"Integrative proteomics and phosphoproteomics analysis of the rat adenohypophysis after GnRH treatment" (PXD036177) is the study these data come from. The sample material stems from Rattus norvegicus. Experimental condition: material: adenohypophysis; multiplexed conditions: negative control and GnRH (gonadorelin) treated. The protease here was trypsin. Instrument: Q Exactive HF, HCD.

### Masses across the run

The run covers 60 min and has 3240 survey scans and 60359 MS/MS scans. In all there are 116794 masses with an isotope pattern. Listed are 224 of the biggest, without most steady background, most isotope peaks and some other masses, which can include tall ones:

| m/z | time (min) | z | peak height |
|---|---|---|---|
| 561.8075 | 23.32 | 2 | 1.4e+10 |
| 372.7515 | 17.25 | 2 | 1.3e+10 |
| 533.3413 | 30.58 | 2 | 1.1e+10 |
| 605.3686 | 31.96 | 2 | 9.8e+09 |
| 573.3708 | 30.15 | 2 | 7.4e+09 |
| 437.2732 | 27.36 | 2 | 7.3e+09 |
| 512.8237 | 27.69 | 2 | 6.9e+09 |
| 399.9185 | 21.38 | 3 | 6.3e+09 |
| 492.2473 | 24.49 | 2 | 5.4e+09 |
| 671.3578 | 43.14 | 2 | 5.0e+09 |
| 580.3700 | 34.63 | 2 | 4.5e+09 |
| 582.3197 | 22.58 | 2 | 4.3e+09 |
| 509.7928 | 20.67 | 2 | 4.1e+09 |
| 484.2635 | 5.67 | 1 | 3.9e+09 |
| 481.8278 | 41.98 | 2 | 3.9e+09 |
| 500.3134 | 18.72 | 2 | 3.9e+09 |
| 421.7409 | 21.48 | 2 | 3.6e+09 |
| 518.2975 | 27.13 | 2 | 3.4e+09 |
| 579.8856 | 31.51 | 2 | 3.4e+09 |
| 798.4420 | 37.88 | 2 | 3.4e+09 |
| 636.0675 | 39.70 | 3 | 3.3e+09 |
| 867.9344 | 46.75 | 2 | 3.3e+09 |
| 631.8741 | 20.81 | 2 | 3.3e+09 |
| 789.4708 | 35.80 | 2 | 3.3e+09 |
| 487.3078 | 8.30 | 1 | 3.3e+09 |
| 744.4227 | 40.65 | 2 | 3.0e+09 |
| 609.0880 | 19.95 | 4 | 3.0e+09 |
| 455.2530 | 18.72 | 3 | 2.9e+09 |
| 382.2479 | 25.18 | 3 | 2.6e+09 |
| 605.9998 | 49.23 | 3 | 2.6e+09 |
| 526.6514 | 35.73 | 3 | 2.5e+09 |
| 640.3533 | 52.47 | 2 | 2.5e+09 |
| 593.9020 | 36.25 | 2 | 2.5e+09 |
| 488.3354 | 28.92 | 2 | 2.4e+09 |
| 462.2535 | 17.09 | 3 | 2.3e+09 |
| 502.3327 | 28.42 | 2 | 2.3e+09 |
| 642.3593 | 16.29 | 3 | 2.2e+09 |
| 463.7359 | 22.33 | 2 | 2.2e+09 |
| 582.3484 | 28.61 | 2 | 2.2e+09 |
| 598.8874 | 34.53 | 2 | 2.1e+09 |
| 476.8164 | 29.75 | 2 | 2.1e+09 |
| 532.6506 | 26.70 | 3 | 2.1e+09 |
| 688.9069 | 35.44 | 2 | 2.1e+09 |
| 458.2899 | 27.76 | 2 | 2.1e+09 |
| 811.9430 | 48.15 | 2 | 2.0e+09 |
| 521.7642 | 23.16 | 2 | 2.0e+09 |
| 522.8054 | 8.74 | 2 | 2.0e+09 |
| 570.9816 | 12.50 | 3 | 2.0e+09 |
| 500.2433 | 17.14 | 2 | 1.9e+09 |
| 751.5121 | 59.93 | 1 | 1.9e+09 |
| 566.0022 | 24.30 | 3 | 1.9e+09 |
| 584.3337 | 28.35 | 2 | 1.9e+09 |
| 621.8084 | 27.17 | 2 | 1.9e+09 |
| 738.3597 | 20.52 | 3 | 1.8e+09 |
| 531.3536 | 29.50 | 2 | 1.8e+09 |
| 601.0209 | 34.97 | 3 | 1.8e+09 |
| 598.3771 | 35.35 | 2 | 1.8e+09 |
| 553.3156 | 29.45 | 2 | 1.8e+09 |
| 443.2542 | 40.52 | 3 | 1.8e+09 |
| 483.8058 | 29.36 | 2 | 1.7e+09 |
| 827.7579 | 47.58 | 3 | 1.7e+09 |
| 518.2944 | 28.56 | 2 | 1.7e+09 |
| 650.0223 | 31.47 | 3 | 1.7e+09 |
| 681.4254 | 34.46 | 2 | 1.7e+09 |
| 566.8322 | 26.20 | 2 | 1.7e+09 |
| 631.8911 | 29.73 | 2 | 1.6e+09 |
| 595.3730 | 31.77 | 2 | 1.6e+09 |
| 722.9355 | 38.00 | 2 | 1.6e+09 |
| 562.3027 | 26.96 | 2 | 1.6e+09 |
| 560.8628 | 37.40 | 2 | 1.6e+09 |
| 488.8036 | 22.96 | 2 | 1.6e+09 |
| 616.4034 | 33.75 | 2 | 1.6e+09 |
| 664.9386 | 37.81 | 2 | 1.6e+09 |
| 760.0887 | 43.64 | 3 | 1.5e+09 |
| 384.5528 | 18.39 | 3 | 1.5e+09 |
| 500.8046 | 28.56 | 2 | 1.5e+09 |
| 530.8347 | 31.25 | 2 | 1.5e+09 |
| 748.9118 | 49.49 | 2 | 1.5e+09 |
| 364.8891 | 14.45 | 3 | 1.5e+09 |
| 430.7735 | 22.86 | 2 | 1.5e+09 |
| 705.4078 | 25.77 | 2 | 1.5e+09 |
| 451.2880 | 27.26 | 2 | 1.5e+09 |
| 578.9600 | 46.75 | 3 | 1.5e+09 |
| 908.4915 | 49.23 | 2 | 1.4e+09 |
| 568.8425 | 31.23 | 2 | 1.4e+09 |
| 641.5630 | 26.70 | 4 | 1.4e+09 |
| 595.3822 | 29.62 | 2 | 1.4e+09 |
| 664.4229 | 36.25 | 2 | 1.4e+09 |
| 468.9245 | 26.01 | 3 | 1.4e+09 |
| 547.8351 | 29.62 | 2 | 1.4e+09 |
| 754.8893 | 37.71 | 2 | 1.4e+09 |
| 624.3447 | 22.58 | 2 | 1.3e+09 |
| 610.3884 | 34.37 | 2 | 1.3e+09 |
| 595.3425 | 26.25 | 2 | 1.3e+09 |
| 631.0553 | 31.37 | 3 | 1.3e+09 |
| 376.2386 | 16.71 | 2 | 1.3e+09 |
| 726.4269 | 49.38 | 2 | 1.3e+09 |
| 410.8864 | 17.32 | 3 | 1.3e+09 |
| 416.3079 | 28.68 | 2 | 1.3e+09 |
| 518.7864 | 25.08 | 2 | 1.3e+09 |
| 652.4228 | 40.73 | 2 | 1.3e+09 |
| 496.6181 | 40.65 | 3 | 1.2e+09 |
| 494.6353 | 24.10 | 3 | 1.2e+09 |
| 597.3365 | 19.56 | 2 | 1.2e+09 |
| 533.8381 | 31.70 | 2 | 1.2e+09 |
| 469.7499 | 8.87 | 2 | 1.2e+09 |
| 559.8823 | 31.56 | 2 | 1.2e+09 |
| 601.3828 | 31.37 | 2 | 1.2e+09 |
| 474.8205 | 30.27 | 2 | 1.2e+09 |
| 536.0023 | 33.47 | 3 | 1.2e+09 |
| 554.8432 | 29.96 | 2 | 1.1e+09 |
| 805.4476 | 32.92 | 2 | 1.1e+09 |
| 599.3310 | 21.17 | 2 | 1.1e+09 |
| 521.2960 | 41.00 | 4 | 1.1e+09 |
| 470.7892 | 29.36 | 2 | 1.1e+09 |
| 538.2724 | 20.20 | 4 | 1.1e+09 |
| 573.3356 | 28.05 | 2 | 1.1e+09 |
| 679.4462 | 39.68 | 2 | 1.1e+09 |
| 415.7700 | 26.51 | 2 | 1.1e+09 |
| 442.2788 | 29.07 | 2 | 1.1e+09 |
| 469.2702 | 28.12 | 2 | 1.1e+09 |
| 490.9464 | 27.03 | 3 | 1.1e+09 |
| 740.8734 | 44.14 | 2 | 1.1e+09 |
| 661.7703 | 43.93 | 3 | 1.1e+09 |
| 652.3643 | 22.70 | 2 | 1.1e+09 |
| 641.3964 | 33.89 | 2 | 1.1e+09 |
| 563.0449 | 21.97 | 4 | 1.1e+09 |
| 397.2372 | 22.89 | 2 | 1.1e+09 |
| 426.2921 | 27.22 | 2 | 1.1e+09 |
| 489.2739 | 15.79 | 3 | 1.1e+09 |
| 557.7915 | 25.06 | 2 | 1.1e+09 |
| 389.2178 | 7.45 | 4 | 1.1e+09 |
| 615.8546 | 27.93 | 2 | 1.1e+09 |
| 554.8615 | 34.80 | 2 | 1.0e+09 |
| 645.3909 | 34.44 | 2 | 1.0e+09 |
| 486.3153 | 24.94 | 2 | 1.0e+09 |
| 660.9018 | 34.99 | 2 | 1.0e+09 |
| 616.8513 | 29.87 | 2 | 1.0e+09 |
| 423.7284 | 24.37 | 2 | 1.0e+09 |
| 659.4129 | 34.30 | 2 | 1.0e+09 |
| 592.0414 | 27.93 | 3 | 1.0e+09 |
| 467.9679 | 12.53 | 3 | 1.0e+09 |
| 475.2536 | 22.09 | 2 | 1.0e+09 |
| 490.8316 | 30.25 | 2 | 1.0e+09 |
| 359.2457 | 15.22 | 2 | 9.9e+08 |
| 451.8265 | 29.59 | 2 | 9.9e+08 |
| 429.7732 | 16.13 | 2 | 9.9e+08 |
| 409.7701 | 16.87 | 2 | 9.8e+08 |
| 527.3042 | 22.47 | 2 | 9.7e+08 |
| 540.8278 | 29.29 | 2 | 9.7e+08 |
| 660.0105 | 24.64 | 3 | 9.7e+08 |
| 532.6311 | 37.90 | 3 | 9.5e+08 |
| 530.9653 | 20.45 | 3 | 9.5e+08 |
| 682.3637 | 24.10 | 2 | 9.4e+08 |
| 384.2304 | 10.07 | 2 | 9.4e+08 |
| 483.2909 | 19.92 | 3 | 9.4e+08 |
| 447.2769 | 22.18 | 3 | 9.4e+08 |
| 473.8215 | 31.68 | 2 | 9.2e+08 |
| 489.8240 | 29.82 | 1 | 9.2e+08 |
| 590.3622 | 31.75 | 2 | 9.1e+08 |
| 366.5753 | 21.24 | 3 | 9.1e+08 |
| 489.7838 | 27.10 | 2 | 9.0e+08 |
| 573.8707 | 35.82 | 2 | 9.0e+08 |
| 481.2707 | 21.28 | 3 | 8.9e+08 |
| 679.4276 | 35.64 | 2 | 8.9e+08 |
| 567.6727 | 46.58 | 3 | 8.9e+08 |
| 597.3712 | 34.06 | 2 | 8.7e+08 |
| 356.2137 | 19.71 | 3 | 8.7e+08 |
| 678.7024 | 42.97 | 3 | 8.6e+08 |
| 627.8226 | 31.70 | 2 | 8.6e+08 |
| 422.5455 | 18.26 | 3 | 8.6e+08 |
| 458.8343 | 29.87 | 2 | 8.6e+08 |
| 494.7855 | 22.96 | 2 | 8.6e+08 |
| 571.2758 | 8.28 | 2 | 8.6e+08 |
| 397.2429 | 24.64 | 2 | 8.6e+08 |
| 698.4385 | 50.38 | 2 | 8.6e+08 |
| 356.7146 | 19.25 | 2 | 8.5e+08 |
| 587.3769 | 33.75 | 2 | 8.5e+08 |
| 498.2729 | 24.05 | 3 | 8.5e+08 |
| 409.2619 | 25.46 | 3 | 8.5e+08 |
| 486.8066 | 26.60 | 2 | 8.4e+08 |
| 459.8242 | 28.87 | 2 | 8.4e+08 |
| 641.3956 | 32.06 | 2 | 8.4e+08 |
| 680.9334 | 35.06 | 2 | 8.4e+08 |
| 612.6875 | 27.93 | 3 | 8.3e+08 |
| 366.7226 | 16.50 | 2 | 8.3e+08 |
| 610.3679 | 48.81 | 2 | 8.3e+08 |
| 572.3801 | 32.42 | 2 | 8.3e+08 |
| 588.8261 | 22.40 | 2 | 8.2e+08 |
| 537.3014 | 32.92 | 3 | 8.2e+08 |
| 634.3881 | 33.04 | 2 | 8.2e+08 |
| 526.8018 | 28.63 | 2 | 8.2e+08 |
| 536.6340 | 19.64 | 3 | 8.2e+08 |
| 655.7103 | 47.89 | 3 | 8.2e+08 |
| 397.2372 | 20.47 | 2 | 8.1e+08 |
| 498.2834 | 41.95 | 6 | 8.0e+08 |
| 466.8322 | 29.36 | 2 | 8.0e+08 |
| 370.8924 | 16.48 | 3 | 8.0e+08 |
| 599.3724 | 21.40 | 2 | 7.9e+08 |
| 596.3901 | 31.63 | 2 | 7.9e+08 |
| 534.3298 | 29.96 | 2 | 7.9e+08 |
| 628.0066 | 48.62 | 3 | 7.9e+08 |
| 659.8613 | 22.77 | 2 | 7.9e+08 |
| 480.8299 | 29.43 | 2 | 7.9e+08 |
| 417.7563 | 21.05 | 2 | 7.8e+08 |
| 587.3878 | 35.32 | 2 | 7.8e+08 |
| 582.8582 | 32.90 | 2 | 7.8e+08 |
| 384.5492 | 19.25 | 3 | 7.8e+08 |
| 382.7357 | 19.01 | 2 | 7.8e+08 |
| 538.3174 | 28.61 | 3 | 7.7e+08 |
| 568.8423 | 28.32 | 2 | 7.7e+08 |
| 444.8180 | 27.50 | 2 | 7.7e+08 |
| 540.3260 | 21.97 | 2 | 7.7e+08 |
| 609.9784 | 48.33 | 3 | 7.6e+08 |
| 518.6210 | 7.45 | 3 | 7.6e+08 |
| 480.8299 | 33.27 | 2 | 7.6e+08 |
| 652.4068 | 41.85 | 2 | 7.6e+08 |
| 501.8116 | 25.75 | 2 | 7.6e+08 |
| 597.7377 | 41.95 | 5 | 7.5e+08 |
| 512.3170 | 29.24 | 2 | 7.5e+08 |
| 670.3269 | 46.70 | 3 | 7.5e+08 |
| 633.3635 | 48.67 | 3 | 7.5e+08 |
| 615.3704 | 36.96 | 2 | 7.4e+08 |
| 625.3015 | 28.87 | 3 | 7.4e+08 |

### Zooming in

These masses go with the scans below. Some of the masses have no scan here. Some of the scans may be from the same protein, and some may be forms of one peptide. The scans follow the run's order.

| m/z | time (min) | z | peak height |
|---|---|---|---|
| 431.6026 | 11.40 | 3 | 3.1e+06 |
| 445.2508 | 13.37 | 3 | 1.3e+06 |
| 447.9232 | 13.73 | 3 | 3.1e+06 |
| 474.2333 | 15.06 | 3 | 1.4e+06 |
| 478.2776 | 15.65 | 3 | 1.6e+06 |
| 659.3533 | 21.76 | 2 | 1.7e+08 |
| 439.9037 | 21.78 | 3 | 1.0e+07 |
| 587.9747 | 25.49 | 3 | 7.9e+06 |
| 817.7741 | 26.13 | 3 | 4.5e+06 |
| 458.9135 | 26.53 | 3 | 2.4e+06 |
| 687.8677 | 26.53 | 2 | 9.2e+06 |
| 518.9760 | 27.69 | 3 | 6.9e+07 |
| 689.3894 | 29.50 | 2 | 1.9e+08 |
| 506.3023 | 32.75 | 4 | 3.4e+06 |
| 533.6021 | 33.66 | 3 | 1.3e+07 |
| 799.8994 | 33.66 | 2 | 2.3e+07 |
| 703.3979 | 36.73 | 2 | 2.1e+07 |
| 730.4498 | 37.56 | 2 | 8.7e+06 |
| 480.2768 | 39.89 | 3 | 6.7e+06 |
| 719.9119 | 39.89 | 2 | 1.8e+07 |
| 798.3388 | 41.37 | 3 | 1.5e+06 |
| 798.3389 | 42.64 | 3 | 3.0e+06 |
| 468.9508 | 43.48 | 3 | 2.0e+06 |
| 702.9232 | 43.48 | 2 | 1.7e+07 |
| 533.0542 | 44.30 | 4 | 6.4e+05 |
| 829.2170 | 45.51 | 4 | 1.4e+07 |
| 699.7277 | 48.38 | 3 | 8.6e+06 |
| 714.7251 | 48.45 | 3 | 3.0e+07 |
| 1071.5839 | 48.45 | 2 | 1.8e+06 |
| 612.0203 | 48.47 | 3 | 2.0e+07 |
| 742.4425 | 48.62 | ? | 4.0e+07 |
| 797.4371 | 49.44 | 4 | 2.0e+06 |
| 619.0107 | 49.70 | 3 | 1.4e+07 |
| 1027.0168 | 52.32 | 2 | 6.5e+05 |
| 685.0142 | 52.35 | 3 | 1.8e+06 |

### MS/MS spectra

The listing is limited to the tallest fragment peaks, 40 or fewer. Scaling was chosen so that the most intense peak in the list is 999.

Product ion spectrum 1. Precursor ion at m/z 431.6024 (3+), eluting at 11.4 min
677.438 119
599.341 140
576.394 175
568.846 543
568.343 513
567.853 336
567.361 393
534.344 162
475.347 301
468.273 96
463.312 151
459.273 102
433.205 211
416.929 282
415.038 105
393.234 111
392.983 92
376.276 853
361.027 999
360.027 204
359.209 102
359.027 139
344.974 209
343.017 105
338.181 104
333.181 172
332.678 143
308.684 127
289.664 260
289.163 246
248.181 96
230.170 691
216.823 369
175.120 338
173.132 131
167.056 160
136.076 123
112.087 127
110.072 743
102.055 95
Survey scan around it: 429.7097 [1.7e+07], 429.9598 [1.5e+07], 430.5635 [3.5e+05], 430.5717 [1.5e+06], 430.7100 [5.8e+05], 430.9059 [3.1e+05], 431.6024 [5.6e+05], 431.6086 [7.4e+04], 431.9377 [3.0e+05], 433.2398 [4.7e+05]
Best hit: (tmt)-RTETTVK(tmt) (0.98)
Annotation:
m/z 376.276: y(1)
m/z 230.170: whole tag
m/z 475.347: y(2)
m/z 576.394: y(3)
m/z 599.341: b(3)-NH3
m/z 112.087: imm R-NH3
m/z 308.684: b(3)(2+)
m/z 677.438: y(4)
m/z 459.273: b(6)(2+)
m/z 359.209: b(4)(2+)
m/z 102.055: imm E

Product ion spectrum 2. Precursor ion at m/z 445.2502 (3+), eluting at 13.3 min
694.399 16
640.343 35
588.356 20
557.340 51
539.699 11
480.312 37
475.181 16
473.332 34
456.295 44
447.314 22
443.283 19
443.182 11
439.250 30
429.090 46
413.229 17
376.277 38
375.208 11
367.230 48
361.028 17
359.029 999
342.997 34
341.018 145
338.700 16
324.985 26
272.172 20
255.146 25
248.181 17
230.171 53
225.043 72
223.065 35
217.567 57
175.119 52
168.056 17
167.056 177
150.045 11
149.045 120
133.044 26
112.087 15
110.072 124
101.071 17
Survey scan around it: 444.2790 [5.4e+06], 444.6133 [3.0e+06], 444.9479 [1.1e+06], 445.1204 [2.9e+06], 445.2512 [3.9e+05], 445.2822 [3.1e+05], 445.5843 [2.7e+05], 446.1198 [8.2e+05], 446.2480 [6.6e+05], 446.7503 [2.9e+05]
Best hit: (tmt)-HLC(cam)HTALPR (0.99)
Annotation:
m/z 110.072: imm H
m/z 230.171: whole tag
m/z 175.119: y(1)
m/z 557.340: y(5)
m/z 367.230: b(1)
m/z 456.295: y(4)
m/z 480.312: b(2)
m/z 640.343: b(3)
m/z 439.250: parent-H2O(3+)
m/z 133.044: imm C(cam)
m/z 255.146: y(2)-NH3
m/z 272.172: y(2)
m/z 694.399: y(6)
m/z 338.700: y(6)-H2O(2+)
m/z 112.087: imm R-NH3

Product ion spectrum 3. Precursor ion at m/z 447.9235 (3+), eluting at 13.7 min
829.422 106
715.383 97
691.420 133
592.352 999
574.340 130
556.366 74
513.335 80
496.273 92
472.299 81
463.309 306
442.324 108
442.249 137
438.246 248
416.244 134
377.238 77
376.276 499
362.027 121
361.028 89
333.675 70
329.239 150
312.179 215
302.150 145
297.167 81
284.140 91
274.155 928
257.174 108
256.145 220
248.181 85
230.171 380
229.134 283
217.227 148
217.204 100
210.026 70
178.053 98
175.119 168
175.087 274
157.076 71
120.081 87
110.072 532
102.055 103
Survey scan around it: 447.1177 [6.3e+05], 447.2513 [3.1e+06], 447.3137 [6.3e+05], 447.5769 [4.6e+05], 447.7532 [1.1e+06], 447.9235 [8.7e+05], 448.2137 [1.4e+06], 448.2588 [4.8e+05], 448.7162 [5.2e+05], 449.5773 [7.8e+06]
Best hit: (tmt)-LEENNHK(tmt) (0.95)
Annotation:
m/z 110.072: imm H
m/z 376.276: y(1)
m/z 230.171: whole tag
m/z 442.249: parent-NH3(3+)
m/z 257.174: y(2)(2+)
m/z 829.422: b(5)
m/z 102.055: imm E
m/z 715.383: b(4)
m/z 472.299: b(2)
m/z 513.335: y(2)

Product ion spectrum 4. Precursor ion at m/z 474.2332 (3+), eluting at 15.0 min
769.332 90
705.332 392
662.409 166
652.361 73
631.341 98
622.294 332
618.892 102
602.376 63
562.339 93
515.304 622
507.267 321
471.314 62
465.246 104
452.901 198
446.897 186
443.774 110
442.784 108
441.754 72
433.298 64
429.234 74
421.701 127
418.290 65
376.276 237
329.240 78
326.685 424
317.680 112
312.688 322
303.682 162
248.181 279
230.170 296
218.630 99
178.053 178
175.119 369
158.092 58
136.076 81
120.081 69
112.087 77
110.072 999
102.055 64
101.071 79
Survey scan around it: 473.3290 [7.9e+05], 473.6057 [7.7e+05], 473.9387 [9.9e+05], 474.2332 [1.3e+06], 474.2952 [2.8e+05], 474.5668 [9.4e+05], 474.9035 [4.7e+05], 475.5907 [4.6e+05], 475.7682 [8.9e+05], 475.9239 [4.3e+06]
Best hit: (tmt)-VAN(deam)HM(ox)DGFQR (0.98)
Annotation:
m/z 110.072: imm H
m/z 515.304: b(3)
m/z 326.685: b(4)(2+)
m/z 705.332: y(6)-CH4SO
m/z 175.119: y(1)
m/z 622.294: y(5)
m/z 507.267: y(4)
m/z 230.170: whole tag
m/z 452.901: parent-CH4SO(3+)
m/z 317.680: b(4)-H2O(2+)
m/z 769.332: y(6)
m/z 101.071: imm Q
m/z 329.240: b(1)
m/z 112.087: imm R-NH3
m/z 652.361: b(4)
m/z 120.081: imm F
m/z 158.092: y(1)-NH3

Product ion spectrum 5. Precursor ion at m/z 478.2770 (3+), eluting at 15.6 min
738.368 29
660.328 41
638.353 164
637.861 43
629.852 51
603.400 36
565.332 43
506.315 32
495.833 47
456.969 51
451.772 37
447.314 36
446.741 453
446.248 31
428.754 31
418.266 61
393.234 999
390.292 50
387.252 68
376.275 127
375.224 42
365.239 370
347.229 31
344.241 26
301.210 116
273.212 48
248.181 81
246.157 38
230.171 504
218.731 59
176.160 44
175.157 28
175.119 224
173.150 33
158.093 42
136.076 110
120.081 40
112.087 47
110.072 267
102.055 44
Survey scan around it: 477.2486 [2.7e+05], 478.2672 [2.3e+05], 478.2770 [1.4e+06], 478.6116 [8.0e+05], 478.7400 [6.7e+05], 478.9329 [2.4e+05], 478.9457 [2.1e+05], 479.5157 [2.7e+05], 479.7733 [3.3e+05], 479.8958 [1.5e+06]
Best hit: (tmt)-AK(tmt)DELNER (0.90)
Annotation:
m/z 230.171: whole tag
m/z 175.119: y(1)
m/z 301.210: b(1)
m/z 387.252: b(3)(2+)
m/z 629.852: b(7)(2+)
m/z 273.212: a(1)
m/z 112.087: imm R-NH3
m/z 102.055: imm E
m/z 565.332: b(6)(2+)
m/z 158.093: y(1)-NH3
m/z 660.328: y(5)
m/z 451.772: b(4)(2+)

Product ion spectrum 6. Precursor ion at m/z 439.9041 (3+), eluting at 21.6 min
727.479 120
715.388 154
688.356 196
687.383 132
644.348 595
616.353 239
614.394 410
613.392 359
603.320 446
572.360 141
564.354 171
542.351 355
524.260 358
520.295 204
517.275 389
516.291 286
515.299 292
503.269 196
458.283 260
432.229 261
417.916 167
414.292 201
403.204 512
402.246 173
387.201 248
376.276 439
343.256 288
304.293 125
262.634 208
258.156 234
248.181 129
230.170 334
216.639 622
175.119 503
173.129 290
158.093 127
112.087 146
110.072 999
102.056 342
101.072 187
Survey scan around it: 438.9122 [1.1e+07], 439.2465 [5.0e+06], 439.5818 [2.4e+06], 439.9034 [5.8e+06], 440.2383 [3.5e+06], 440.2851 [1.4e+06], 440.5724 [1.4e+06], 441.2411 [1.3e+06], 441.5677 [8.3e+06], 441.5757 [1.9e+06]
Best hit: (tmt)-LDGEASINNR (0.99)
Annotation:
m/z 644.348: b(4)
m/z 403.204: y(3)
m/z 175.119: y(1)
m/z 603.320: y(5)
m/z 102.056: imm E
m/z 230.170: whole tag
m/z 515.299: b(3)
m/z 343.256: b(1)
m/z 516.291: y(4)
m/z 458.283: b(2)
m/z 616.353: a(4)
m/z 715.388: b(5)
m/z 112.087: imm R-NH3
m/z 158.093: y(1)-NH3

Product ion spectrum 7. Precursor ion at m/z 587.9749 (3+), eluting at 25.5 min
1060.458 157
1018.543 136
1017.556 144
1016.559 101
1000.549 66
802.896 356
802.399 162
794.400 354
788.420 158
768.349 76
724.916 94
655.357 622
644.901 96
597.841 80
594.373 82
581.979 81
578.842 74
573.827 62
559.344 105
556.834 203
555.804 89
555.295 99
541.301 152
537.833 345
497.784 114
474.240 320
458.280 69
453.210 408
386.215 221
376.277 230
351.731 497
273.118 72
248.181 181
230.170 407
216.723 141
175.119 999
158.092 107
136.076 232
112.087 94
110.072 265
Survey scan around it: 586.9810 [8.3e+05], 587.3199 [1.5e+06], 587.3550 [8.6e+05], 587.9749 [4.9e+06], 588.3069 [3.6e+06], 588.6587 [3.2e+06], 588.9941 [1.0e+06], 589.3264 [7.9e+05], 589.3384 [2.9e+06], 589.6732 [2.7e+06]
Best hit: (tmt)-K(tmt)DYESLDYDR (0.99)
Annotation:
m/z 175.119: y(1)
m/z 655.357: b(7)(2+)
m/z 351.731: b(2)(2+)
m/z 453.210: y(3)
m/z 230.170: whole tag
m/z 794.400: b(9)(2+)
m/z 136.076: imm Y
m/z 1060.458: y(8)
m/z 541.301: b(5)(2+)
m/z 497.784: b(4)(2+)
m/z 158.092: y(1)-NH3
m/z 112.087: imm R-NH3
m/z 597.841: b(6)(2+)
m/z 768.349: y(6)
m/z 273.118: y(2)-NH3

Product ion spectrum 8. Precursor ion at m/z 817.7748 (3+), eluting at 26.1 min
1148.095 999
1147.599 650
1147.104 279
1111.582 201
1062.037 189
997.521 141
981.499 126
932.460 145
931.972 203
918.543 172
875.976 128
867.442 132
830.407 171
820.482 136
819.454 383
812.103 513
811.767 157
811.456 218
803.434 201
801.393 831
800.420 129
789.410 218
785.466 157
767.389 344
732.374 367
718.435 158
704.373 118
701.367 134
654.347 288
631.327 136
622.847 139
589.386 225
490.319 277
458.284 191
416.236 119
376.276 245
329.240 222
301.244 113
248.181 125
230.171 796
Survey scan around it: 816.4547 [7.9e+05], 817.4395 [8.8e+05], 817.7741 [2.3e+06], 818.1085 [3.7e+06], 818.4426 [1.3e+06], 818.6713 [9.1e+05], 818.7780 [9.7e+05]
Best hit: (tmt)-VENEEGK(tmt)C(cam)EVTEVNK(tmt) (0.99)
Annotation:
m/z 230.171: whole tag
m/z 812.103: parent-NH3(3+)
m/z 767.389: b(9)(2+)
m/z 490.319: y(2)
m/z 376.276: y(1)
m/z 589.386: y(3)
m/z 329.240: b(1)
m/z 811.456: y(10)(2+)
m/z 931.972: b(12)(2+)
m/z 458.284: b(2)
m/z 1062.037: y(14)(2+)
m/z 918.543: y(6)
m/z 830.407: b(5)
m/z 718.435: y(4)
m/z 811.767: parent-H2O(3+)
m/z 997.521: y(13)(2+)
m/z 622.847: b(7)(2+)
m/z 701.367: b(4)
m/z 867.442: b(11)(2+)
m/z 875.976: y(11)(2+)
m/z 981.499: b(13)(2+)
m/z 301.244: a(1)

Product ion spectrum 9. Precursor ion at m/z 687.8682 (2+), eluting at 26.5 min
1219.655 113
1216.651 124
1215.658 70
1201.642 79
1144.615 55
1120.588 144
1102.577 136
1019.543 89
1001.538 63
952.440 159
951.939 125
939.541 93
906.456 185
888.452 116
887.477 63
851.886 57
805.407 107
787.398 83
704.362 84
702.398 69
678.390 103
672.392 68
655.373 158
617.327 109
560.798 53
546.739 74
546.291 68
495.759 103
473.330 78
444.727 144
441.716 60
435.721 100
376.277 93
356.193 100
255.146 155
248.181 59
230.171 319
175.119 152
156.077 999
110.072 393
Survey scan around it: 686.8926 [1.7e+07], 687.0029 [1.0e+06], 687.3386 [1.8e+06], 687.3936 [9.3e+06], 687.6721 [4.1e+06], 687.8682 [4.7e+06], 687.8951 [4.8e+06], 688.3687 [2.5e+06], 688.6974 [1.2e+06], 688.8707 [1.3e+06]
Best hit: (tmt)-NMAASTTITVH (0.99)
Annotation:
m/z 156.077: y(1)
m/z 110.072: imm H
m/z 230.171: whole tag
m/z 906.456: b(7)
m/z 255.146: y(2)
m/z 1120.588: b(9)
m/z 1102.577: b(9)-H2O
m/z 888.452: b(7)-H2O
m/z 1219.655: b(10)
m/z 617.327: b(4)
m/z 805.407: b(6)
m/z 356.193: y(3)
m/z 1019.543: b(8)
m/z 704.362: b(5)
m/z 787.398: b(6)-H2O
m/z 1201.642: b(10)-H2O
m/z 546.291: b(3)
m/z 1001.538: b(8)-H2O

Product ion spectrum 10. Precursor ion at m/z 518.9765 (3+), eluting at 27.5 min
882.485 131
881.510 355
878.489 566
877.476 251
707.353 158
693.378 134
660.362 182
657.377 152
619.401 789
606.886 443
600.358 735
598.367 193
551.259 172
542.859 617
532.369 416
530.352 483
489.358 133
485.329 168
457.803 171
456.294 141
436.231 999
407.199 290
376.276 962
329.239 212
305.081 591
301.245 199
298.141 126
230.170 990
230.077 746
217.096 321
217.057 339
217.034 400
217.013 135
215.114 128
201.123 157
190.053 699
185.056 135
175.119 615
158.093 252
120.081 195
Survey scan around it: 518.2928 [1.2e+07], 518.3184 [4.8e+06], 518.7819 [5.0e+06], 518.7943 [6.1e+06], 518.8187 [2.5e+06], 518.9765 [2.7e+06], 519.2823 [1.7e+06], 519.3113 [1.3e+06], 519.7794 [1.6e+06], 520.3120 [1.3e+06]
Best hit: not identified

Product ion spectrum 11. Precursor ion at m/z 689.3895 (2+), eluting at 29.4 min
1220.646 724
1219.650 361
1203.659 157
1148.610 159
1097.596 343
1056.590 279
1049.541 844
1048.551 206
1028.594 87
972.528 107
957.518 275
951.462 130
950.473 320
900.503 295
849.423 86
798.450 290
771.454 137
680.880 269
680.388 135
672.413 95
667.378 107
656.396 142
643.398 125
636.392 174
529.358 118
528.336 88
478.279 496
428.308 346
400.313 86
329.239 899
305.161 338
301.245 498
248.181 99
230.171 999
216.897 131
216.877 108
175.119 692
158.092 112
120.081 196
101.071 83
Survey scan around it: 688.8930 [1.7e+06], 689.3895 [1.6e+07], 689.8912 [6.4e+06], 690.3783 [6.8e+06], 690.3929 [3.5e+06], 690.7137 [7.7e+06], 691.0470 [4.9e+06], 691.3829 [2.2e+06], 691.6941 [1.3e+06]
Best hit: (tmt)-VVTNQEGVFR (0.99)
Annotation:
m/z 230.171: whole tag
m/z 329.239: b(1)
m/z 1049.541: y(9)
m/z 175.119: y(1)
m/z 301.245: a(1)
m/z 478.279: y(4)
m/z 428.308: b(2)
m/z 305.161: y(2)-NH3
m/z 950.473: y(8)
m/z 900.503: b(6)
m/z 1056.590: b(8)
m/z 957.518: b(7)
m/z 680.880: parent-NH3(2+)
m/z 120.081: imm F
m/z 1203.659: b(9)
m/z 771.454: b(5)
m/z 680.388: parent-H2O(2+)
m/z 643.398: b(4)
m/z 529.358: b(3)
m/z 158.092: y(1)-NH3
m/z 1028.594: a(8)
m/z 400.313: a(2)
m/z 849.423: y(7)
m/z 101.071: imm Q

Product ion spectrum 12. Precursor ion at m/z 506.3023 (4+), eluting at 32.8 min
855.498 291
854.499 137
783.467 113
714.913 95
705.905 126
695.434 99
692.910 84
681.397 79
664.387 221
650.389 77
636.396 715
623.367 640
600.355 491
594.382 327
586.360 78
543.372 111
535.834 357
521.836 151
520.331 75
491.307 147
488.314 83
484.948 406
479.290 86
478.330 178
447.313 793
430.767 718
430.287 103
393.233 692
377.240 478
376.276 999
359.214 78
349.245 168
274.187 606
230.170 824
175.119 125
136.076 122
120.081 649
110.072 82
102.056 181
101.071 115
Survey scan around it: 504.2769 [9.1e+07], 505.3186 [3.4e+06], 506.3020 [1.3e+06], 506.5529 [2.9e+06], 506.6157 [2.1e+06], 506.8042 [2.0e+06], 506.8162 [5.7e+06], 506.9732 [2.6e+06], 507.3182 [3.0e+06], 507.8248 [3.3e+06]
Best hit: (tmt)-GSEK(tmt)PLEQTFAK(tmt) (0.99)
Annotation:
m/z 376.276: y(1)
m/z 230.170: whole tag
m/z 447.313: y(2)
m/z 430.767: b(4)(2+)
m/z 120.081: imm F
m/z 600.355: b(7)(2+)
m/z 535.834: b(6)(2+)
m/z 594.382: y(3)
m/z 664.387: b(8)(2+)
m/z 102.056: imm E
m/z 705.905: b(9)-H2O(2+)
m/z 101.071: imm Q
m/z 430.287: y(2)-NH3
m/z 695.434: y(4)
m/z 714.913: b(9)(2+)
m/z 479.290: b(5)(2+)

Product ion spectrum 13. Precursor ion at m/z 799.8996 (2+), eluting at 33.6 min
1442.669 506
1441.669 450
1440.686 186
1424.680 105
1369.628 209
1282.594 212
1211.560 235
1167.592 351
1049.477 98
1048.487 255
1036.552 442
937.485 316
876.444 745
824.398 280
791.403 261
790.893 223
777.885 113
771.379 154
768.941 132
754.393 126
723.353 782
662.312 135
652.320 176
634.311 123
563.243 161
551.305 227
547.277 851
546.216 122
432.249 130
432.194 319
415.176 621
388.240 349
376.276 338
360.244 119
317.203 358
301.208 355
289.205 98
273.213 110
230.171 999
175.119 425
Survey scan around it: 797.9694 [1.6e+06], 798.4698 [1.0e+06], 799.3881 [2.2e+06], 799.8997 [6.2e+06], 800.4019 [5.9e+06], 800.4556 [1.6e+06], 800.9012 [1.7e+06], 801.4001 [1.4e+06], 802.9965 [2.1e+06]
Best hit: (tmt)-SAYGDTIVMPC(cam)R (0.99)
Annotation:
m/z 230.171: whole tag
m/z 723.353: b(5)
m/z 876.444: y(7)
m/z 415.176: y(3)-NH3
m/z 1036.552: b(8)
m/z 175.119: y(1)
m/z 317.203: b(1)
m/z 1167.592: b(9)
m/z 388.240: b(2)
m/z 937.485: b(7)
m/z 824.398: b(6)
m/z 1048.487: y(9)
m/z 1211.560: y(10)
m/z 551.305: b(3)
m/z 790.893: parent-H2O(2+)
m/z 1282.594: y(11)
m/z 563.243: y(4)
m/z 662.312: y(5)
m/z 546.216: y(4)-NH3
m/z 360.244: a(2)
m/z 1424.680: b(11)
m/z 289.205: a(1)

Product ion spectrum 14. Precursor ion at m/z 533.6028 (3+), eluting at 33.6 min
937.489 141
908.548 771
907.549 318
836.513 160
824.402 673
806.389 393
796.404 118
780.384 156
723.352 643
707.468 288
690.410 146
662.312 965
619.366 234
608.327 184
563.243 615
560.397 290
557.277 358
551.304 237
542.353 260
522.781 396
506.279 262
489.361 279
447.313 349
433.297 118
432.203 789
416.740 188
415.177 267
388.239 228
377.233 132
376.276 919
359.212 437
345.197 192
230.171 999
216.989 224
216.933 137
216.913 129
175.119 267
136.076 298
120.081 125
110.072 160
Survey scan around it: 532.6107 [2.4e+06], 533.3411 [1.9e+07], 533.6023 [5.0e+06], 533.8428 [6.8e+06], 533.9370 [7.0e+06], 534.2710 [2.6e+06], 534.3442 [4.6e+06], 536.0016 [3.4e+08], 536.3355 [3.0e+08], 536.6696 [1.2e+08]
The same neutral mass as scan 13, in a different charge state and at about the same time. Recurring here: scan 13's b(2), b(3), b(5), b(6), b(7), y(1), y(4) and y(5).
Best hit: (tmt)-SAYGDTIVMPC(cam)R (0.99)
Annotation:
m/z 230.171: whole tag
m/z 662.312: y(5)
m/z 432.203: y(3)
m/z 824.402: b(6)
m/z 723.352: b(5)
m/z 563.243: y(4)
m/z 806.389: b(6)-H2O
m/z 136.076: imm Y
m/z 175.119: y(1)
m/z 415.177: y(3)-NH3
m/z 551.304: b(3)
m/z 388.239: b(2)
m/z 608.327: b(4)
m/z 937.489: b(7)
m/z 796.404: a(6)

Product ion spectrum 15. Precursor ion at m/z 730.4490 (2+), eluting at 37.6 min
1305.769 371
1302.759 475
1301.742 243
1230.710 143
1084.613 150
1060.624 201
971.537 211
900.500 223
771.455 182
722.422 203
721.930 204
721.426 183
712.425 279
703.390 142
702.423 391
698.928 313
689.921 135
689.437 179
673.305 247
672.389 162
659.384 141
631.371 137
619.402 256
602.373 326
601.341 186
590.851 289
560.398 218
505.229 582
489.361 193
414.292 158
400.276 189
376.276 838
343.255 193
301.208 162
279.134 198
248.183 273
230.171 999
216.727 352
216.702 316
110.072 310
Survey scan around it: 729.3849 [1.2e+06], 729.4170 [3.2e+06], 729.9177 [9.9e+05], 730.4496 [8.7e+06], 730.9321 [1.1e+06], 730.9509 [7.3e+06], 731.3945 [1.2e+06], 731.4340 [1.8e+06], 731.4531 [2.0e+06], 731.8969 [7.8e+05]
Best hit: (tmt)-GLGSQVEALK(tmt) (0.99)
Annotation:
m/z 230.171: whole tag
m/z 376.276: y(1)
m/z 900.500: b(7)
m/z 560.398: y(3)
m/z 971.537: b(8)
m/z 721.930: parent-NH3(2+)
m/z 1060.624: y(8)
m/z 489.361: y(2)
m/z 400.276: b(2)
m/z 771.455: b(6)
m/z 689.437: y(4)
m/z 672.389: b(5)
m/z 1084.613: b(9)

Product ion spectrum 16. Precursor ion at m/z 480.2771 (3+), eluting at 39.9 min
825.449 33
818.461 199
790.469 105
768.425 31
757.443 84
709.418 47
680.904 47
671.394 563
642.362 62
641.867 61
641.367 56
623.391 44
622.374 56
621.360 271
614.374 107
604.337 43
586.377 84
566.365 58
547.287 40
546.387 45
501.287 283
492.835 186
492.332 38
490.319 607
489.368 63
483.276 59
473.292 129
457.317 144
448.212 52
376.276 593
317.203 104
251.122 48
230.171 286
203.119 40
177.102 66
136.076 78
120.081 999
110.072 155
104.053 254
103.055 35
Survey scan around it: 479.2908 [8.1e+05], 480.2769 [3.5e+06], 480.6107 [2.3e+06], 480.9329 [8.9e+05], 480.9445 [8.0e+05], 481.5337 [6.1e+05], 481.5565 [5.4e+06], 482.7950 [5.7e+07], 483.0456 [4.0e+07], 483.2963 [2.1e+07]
Best hit: (tmt)-SPSIGFMNK(tmt) (0.99)
Annotation:
m/z 120.081: imm F
m/z 490.319: y(2)
m/z 376.276: y(1)
m/z 671.394: b(5)
m/z 230.171: whole tag
m/z 501.287: b(3)
m/z 621.360: y(3)
m/z 104.053: imm M
m/z 818.461: b(6)
m/z 473.292: a(3)
m/z 614.374: b(4)
m/z 790.469: a(6)
m/z 317.203: b(1)
m/z 586.377: a(4)
m/z 483.276: b(3)-H2O
m/z 604.337: y(3)-NH3
m/z 825.449: y(5)
m/z 768.425: y(4)

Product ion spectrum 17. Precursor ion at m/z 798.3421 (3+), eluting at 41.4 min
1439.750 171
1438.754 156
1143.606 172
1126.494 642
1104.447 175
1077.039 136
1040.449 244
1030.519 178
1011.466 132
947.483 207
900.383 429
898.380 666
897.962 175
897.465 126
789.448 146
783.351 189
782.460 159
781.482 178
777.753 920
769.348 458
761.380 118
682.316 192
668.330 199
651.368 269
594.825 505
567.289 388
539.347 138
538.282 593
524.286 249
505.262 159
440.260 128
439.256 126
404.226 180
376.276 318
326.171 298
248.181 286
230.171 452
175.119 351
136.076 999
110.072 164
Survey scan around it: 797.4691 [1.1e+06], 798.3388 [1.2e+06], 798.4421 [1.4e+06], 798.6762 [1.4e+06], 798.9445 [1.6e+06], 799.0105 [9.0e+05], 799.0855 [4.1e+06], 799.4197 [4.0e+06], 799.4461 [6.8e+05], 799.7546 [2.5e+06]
Best hit: (tmt)-SMGYDDLDYGM(ox)MSDYGTAR (0.85)
Annotation:
m/z 136.076: imm Y
m/z 898.380: b(6)
m/z 1126.494: b(8)
m/z 769.348: y(7)
m/z 230.171: whole tag
m/z 900.383: y(8)
m/z 567.289: y(5)
m/z 175.119: y(1)
m/z 1040.449: y(10)-CH4SO
m/z 668.330: b(4)
m/z 682.316: y(6)
m/z 783.351: b(5)
m/z 404.226: y(4)
m/z 1104.447: y(10)
m/z 505.262: b(3)
m/z 1011.466: b(7)

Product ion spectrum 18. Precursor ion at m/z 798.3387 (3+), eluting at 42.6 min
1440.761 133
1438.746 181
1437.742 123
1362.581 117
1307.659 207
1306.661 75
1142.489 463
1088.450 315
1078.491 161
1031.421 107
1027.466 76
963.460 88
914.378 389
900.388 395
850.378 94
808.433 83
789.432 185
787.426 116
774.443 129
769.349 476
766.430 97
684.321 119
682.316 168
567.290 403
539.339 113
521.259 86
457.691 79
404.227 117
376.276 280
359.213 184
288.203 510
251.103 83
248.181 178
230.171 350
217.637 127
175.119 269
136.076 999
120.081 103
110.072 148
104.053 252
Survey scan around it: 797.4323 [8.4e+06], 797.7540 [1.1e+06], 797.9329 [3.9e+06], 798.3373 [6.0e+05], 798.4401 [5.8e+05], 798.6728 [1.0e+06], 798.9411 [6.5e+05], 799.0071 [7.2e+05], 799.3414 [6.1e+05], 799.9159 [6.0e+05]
The same precursor as scan 17. A modification may sit on another residue here, which would move the fragments between the two sites. Recurring here: that scan's y(1), y(4), y(5), y(6), y(7) and y(8).
Best hit: (tmt)-SM(ox)GYDDLDYGMMSDYGTAR (0.99)
Annotation:
m/z 136.076: imm Y
m/z 769.349: y(7)
m/z 1142.489: b(8)
m/z 567.290: y(5)
m/z 900.388: y(8)
m/z 914.378: b(6)
m/z 230.171: whole tag
m/z 1088.450: y(10)
m/z 175.119: y(1)
m/z 104.053: imm M
m/z 682.316: y(6)
m/z 1078.491: b(8)-CH4SO
m/z 684.321: b(4)
m/z 1362.581: b(10)
m/z 404.227: y(4)
m/z 1031.421: y(9)
m/z 850.378: b(6)-CH4SO
m/z 963.460: b(7)-CH4SO
m/z 521.259: b(3)
m/z 1027.466: b(7)

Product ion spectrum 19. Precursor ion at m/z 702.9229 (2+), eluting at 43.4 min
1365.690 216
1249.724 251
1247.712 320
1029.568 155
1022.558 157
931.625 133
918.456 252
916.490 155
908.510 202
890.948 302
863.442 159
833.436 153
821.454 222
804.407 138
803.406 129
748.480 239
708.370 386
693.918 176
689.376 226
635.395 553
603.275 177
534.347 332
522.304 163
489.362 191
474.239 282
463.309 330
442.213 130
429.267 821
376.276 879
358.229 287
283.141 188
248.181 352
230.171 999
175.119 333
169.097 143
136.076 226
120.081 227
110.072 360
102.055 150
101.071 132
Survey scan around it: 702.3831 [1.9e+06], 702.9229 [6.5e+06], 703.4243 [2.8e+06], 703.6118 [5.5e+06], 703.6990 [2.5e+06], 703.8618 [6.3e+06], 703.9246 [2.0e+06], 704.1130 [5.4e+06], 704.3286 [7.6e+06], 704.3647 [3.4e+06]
Best hit: (tmt)-EDELSLIK(tmt) (0.99)
Annotation:
m/z 230.171: whole tag
m/z 376.276: y(1)
m/z 474.239: b(2)
m/z 489.362: y(2)
m/z 603.275: b(3)
m/z 693.918: parent-H2O(2+)
m/z 1029.568: b(7)
m/z 916.490: b(6)
m/z 102.055: imm E
m/z 803.406: b(5)

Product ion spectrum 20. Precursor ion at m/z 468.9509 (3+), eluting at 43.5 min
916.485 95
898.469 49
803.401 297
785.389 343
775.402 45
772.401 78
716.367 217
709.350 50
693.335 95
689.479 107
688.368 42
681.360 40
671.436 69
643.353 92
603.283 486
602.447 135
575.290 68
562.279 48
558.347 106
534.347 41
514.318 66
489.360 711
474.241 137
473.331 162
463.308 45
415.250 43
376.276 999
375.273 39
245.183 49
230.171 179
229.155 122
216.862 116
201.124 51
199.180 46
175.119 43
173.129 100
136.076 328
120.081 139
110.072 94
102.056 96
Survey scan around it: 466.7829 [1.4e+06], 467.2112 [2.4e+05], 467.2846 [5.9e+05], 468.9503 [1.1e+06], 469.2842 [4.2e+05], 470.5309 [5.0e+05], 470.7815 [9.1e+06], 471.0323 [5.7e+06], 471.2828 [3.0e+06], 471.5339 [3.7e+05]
The same neutral mass as scan 19, in a different charge state and at about the same time. The peaks in common include that scan's b(2), b(3), b(5), b(6), y(1) and y(2).
Best hit: (tmt)-EDELSLIK(tmt) (0.99)
Annotation:
m/z 376.276: y(1)
m/z 489.360: y(2)
m/z 603.283: b(3)
m/z 785.389: b(5)-H2O
m/z 803.401: b(5)
m/z 716.367: b(4)
m/z 230.171: whole tag
m/z 474.241: b(2)
m/z 602.447: y(3)
m/z 689.479: y(4)
m/z 173.129: LS-CO internal
m/z 102.056: imm E
m/z 916.485: b(6)
m/z 575.290: a(3)
m/z 201.124: LS internal
m/z 245.183: y(2)(2+)
m/z 898.469: b(6)-H2O
m/z 775.402: a(5)
m/z 688.368: a(4)

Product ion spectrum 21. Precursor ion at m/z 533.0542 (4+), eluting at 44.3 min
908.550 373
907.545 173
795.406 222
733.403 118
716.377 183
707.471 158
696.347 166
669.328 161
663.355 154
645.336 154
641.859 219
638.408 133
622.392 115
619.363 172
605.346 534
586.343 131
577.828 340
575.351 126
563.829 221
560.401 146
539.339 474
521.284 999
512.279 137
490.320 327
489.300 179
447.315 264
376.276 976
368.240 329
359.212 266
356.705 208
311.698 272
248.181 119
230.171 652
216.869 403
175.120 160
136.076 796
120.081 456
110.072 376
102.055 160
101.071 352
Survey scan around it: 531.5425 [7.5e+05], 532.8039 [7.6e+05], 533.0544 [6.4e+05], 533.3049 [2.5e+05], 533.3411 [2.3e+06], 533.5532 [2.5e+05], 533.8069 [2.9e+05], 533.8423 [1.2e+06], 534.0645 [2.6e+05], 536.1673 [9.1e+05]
Best hit: (tmt)-TMLHLTDIQLQDNK(tmt) picked at isotope +1 (0.99)
Annotation:
m/z 521.284: b(7)(2+)
m/z 376.276: y(1)
m/z 230.171: whole tag
m/z 605.346: y(3)
m/z 110.072: imm H
m/z 101.071: imm Q
m/z 577.828: b(8)(2+)
m/z 490.320: y(2)
m/z 641.859: b(9)(2+)
m/z 356.705: b(4)(2+)
m/z 716.377: y(4)-NH3
m/z 512.279: b(7)-H2O(2+)
m/z 733.403: y(4)

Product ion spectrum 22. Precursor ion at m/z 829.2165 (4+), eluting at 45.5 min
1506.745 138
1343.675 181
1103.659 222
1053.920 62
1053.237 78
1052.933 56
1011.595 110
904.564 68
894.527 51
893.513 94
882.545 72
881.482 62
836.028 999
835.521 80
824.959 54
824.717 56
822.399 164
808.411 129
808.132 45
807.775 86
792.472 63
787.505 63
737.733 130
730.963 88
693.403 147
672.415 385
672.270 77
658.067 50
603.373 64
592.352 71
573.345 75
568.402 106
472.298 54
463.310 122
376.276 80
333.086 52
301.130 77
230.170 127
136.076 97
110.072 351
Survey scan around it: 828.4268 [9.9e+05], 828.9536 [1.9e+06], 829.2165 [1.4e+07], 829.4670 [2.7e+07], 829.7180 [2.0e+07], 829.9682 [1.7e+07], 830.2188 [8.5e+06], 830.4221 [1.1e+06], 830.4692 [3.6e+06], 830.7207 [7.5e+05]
Best hit: (tmt)-LETVPLEC(cam)GDYHPLK(tmt)PITVTESK(tmt) (0.99)
Annotation:
m/z 836.028: y(11)(2+)
m/z 672.415: b(4)
m/z 110.072: imm H
m/z 1103.659: y(8)
m/z 1343.675: b(10)
m/z 822.399: b(12)(2+)
m/z 693.403: y(4)
m/z 1506.745: b(11)
m/z 737.733: b(15)(3+)
m/z 230.170: whole tag
m/z 463.310: y(2)
m/z 1011.595: b(7)
m/z 568.402: PLK(tmt) internal
m/z 136.076: imm Y
m/z 893.513: y(6)
m/z 730.963: y(9)(2+)
m/z 807.775: b(17)(3+)
m/z 376.276: y(1)
m/z 672.270: PLEC(cam)GD internal
m/z 301.130: YH internal
m/z 573.345: b(3)
m/z 882.545: b(6)
m/z 592.352: y(3)
m/z 904.564: y(12)(2+)
m/z 603.373: y(12)(3+)
m/z 792.472: y(5)
m/z 787.505: y(10)(2+)
m/z 881.482: y(19)(3+)
m/z 824.717: parent-H2O(4+)
m/z 472.298: b(2)
m/z 824.959: parent-NH3(4+)
m/z 333.086: C(cam)GD internal

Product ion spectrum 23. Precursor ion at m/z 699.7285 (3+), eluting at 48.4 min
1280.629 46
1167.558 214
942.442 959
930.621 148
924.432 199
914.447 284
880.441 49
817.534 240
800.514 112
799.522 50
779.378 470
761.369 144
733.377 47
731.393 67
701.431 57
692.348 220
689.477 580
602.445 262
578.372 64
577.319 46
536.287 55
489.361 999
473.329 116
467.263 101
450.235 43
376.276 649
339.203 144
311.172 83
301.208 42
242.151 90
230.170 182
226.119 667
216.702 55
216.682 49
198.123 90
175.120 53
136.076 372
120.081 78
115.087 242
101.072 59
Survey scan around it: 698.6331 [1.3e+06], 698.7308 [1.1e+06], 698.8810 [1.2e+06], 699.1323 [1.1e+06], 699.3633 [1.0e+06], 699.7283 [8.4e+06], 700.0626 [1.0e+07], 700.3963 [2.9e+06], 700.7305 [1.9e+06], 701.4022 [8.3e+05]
Best hit: (tmt)-AFEDSYPQLQSIIK(tmt) (0.99)
Annotation:
m/z 489.361: y(2)
m/z 942.442: b(6)
m/z 226.119: PQ internal
m/z 376.276: y(1)
m/z 689.477: y(4)
m/z 779.378: b(5)
m/z 136.076: imm Y
m/z 914.447: a(6)
m/z 602.445: y(3)
m/z 817.534: y(5)
m/z 692.348: b(4)
m/z 1167.558: b(8)
m/z 924.432: b(6)-H2O
m/z 230.170: whole tag
m/z 930.621: y(6)
m/z 339.203: PQL internal
m/z 761.369: b(5)-H2O
m/z 800.514: y(5)-NH3
m/z 467.263: PQLQ internal
m/z 242.151: QL internal
m/z 198.123: PQ-CO internal
m/z 120.081: imm F
m/z 578.372: y(8)(2+)
m/z 101.072: imm Q
m/z 799.522: y(5)-H2O
m/z 577.319: b(3)
m/z 1280.629: b(9)
m/z 301.208: b(1)

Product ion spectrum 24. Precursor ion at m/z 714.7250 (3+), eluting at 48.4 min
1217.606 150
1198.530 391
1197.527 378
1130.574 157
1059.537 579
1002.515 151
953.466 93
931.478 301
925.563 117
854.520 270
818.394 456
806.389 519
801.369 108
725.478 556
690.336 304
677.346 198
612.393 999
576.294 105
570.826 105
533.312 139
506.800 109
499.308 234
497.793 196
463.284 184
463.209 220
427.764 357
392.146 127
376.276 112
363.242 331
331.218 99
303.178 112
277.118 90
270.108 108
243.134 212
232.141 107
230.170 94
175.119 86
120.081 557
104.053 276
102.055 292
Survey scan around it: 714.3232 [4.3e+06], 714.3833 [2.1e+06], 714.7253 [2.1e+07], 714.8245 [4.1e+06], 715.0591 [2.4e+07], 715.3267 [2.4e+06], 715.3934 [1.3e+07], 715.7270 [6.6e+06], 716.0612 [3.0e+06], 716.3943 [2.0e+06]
Best hit: (tmt)-TPAILEASAGAIQNLC(cam)AGR (0.99)
Annotation:
m/z 612.393: b(4)
m/z 1059.537: y(10)
m/z 725.478: b(5)
m/z 818.394: y(7)
m/z 690.336: y(6)
m/z 931.478: y(8)
m/z 102.055: imm E
m/z 854.520: b(6)
m/z 499.308: b(3)
m/z 463.209: y(4)
m/z 243.134: LE internal
m/z 1130.574: y(11)
m/z 1002.515: y(9)
m/z 1217.606: y(12)
m/z 925.563: b(7)
m/z 303.178: y(3)
m/z 801.369: y(7)-NH3
m/z 232.141: y(2)
m/z 576.294: y(5)
m/z 331.218: b(1)
m/z 230.170: whole tag
m/z 175.119: y(1)

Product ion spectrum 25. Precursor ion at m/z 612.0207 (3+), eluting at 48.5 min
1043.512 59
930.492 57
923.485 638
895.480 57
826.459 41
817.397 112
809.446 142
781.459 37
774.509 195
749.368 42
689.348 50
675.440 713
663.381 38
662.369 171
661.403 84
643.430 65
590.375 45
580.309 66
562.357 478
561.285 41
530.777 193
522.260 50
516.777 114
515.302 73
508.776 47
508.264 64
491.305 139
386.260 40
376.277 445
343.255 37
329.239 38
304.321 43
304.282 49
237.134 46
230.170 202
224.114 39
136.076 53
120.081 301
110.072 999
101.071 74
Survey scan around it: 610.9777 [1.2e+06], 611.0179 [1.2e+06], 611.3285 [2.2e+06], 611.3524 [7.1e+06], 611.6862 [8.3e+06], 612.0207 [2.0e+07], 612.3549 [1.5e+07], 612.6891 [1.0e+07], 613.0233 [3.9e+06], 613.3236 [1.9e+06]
Best hit: (tmt)-VGEFFNHVIWK(tmt) (0.99)
Annotation:
m/z 110.072: imm H
m/z 675.440: y(3)
m/z 923.485: b(6)
m/z 562.357: y(2)
m/z 376.277: y(1)
m/z 120.081: imm F
m/z 230.170: whole tag
m/z 774.509: y(4)
m/z 530.777: b(7)(2+)
m/z 662.369: b(4)
m/z 809.446: b(5)
m/z 515.302: b(3)
m/z 580.309: b(8)(2+)
m/z 1043.512: b(7)-NH3
m/z 522.260: b(7)-NH3(2+)
m/z 237.134: HV internal
m/z 386.260: b(2)
m/z 329.239: b(1)

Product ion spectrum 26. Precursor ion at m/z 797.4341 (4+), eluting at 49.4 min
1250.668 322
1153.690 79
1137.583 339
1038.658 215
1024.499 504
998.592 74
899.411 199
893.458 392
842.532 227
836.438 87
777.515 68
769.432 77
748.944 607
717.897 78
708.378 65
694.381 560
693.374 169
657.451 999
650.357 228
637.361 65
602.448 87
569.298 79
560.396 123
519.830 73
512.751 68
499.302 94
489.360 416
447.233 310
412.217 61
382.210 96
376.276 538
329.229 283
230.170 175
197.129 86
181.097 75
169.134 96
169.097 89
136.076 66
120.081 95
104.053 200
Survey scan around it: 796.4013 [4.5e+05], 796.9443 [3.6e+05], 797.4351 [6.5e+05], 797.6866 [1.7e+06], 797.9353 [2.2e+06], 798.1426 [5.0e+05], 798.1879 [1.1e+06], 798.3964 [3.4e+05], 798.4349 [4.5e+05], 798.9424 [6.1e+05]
Best hit: (tmt)-TEFTQGMILPTVNGESVDPVGQPALK(tmt) (0.99)
Annotation:
m/z 657.451: y(4)
m/z 376.276: y(1)
m/z 1024.499: b(7)
m/z 489.360: y(2)
m/z 893.458: b(6)
m/z 1137.583: b(8)
m/z 1250.668: b(9)
m/z 329.229: y(4)(2+)
m/z 842.532: y(6)
m/z 1038.658: y(8)
m/z 104.053: imm M
m/z 230.170: whole tag
m/z 560.396: y(3)
m/z 169.134: PV-CO internal
m/z 382.210: PVGQ internal
m/z 120.081: imm F
m/z 169.097: PA internal
m/z 836.438: b(5)
m/z 197.129: PV internal
m/z 1153.690: y(9)
m/z 519.830: y(8)(2+)
m/z 708.378: b(4)
m/z 412.217: PTVN internal

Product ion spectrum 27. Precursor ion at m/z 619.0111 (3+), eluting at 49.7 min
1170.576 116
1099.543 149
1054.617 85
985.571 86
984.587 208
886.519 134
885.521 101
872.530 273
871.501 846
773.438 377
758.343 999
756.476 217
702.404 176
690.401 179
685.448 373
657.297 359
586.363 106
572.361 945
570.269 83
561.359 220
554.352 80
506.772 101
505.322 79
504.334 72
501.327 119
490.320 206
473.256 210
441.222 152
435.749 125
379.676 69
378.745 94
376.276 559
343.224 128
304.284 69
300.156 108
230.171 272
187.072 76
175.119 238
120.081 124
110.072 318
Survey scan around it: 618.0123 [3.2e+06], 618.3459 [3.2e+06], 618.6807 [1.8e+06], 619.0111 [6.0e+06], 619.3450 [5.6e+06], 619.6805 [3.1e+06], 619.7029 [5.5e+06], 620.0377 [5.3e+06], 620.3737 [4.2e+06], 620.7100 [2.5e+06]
Best hit: (tmt)-ALSAIADLLTSEHER (0.99)
Annotation:
m/z 758.343: y(6)
m/z 572.361: b(4)
m/z 871.501: b(7)
m/z 685.448: b(5)
m/z 657.297: y(5)
m/z 110.072: imm H
m/z 230.171: whole tag
m/z 175.119: y(1)
m/z 756.476: b(6)
m/z 984.587: b(8)
m/z 441.222: y(3)
m/z 1099.543: y(9)
m/z 501.327: b(3)
m/z 1170.576: y(10)
m/z 300.156: IAD internal
m/z 570.269: y(4)
m/z 554.352: b(4)-H2O
m/z 187.072: AD internal
m/z 379.676: y(6)(2+)

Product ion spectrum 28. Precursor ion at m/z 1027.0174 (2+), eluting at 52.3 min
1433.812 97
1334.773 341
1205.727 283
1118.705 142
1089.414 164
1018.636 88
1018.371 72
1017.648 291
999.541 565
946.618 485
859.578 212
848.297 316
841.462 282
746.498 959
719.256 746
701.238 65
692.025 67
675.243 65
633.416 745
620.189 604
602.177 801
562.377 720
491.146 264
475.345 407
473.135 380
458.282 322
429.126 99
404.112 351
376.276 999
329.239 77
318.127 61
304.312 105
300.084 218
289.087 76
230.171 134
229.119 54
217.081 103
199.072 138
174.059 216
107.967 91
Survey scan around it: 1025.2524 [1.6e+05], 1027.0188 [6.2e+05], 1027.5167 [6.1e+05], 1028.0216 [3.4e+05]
Best hit: (ac)-MDDSEVESTASILASVK(tmt) (0.99)
Annotation:
m/z 376.276: y(1)
m/z 746.498: y(5)
m/z 602.177: b(5)-H2O
m/z 719.256: b(6)
m/z 633.416: y(4)
m/z 562.377: y(3)
m/z 620.189: b(5)
m/z 946.618: y(7)
m/z 475.345: y(2)
m/z 473.135: b(4)-H2O
m/z 404.112: b(3)
m/z 1334.773: y(11)
m/z 848.297: b(7)
m/z 1017.648: y(8)
m/z 1205.727: y(10)
m/z 491.146: b(4)
m/z 174.059: b(1)
m/z 859.578: y(6)
m/z 1089.414: b(10)-H2O
m/z 1118.705: y(9)
m/z 199.072: SE-H2O internal
m/z 230.171: whole tag
m/z 217.081: SE internal
m/z 289.087: b(2)
m/z 1018.371: b(9)-H2O
m/z 701.238: b(6)-H2O
m/z 229.119: EV internal

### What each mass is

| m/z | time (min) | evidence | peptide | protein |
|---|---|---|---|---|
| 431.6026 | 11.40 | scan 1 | (tmt)-RTETTVK(tmt) | Ctnnd1 |
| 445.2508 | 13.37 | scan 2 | (tmt)-HLC(cam)HTALPR | Wasf1 |
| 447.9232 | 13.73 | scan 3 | (tmt)-LEENNHK(tmt) | Alcam |
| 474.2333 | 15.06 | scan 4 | (tmt)-VAN(deam)HM(ox)DGFQR | Sacm1l |
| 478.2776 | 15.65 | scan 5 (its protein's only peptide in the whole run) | (tmt)-AK(tmt)DELNER | Rlbp1 (rests on one peptide) |
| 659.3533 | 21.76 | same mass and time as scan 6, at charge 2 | (tmt)-LDGEASINNR | Ahsa1 |
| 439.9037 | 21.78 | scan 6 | (tmt)-LDGEASINNR | Ahsa1 |
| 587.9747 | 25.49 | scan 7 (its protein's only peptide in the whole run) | (tmt)-K(tmt)DYESLDYDR | Clcn6 (rests on one peptide) |
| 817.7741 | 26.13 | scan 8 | (tmt)-VENEEGK(tmt)C(cam)EVTEVNK(tmt) | Ahsa1 |
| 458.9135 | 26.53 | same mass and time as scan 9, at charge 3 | (tmt)-NMAASTTITVH | Alcam |
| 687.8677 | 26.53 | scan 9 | (tmt)-NMAASTTITVH | Alcam |
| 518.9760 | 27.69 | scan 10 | no label | - |
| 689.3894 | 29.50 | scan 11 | (tmt)-VVTNQEGVFR | Sacm1l |
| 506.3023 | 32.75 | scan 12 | (tmt)-GSEK(tmt)PLEQTFAK(tmt) | Sacm1l |
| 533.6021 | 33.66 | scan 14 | (tmt)-SAYGDTIVMPC(cam)R | Alcam |
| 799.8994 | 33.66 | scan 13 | (tmt)-SAYGDTIVMPC(cam)R | Alcam |
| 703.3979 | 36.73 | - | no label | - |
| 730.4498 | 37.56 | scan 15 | (tmt)-GLGSQVEALK(tmt) | Dip2b |
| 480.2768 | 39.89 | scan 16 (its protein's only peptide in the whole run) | (tmt)-SPSIGFMNK(tmt) | Ube2h (rests on one peptide) |
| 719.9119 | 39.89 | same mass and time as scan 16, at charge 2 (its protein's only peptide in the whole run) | (tmt)-SPSIGFMNK(tmt) | Ube2h (rests on one peptide) |
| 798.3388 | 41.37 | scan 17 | (tmt)-SMGYDDLDYGM(ox)MSDYGTAR | Ctnnd1 |
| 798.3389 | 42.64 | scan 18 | (tmt)-SM(ox)GYDDLDYGMMSDYGTAR | Ctnnd1 |
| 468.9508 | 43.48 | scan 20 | (tmt)-EDELSLIK(tmt) | Nck1 |
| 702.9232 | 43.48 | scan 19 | (tmt)-EDELSLIK(tmt) | Nck1 |
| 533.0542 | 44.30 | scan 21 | (tmt)-TMLHLTDIQLQDNK(tmt) picked at isotope +1 | Sacm1l |
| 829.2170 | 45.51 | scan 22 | (tmt)-LETVPLEC(cam)GDYHPLK(tmt)PITVTESK(tmt) | Vps35l |
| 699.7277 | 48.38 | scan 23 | (tmt)-AFEDSYPQLQSIIK(tmt) | Vps35l |
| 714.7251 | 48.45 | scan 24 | (tmt)-TPAILEASAGAIQNLC(cam)AGR | Ctnnd1 |
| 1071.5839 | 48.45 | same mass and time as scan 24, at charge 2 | (tmt)-TPAILEASAGAIQNLC(cam)AGR | Ctnnd1 |
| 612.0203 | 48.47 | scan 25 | (tmt)-VGEFFNHVIWK(tmt) | Sacm1l |
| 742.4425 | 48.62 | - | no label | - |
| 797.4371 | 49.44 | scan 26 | (tmt)-TEFTQGMILPTVNGESVDPVGQPALK(tmt) | Ahsa1 |
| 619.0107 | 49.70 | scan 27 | (tmt)-ALSAIADLLTSEHER | Ctnnd1 |
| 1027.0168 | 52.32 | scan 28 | (ac)-MDDSEVESTASILASVK(tmt) | Ctnnd1 |
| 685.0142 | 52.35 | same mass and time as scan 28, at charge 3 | (ac)-MDDSEVESTASILASVK(tmt) | Ctnnd1 |

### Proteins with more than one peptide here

- Scans 1, 17, 18, 24, 27 and 28: 5 peptides of Catenin delta 1 (Ctnnd1, A0ABK0LIE1). These scans cover residues 1-17, 136-142, 288-306, 677-695 and 711-725 of its 967 residues.
- Scans 3, 9, 13 and 14: 3 peptides of CD166 antigen (Alcam, O35112). These scans cover residues 33-44, 320-330 and 574-580 of its 583 residues.
- Scans 4, 11, 12, 21 and 25: 5 peptides of Phosphatidylinositol-3-phosphatase SAC1 (Sacm1l, Q9ES21). These scans cover residues 81-91, 103-116, 281-290, 312-323 and 377-386 of its 587 residues.
- Scans 6, 8 and 26: 3 peptides of Activator of 90 kDa heat shock protein ATPase homolog 1 (Ahsa1, M0R811). These scans cover residues 49-73 and 157-182 of its 338 residues.
- Scans 22 and 23: 2 peptides of VPS35 endosomal protein-sorting factor-like (Vps35l, Q5XI83). These scans cover residues 22-44 and 538-551 of its 936 residues.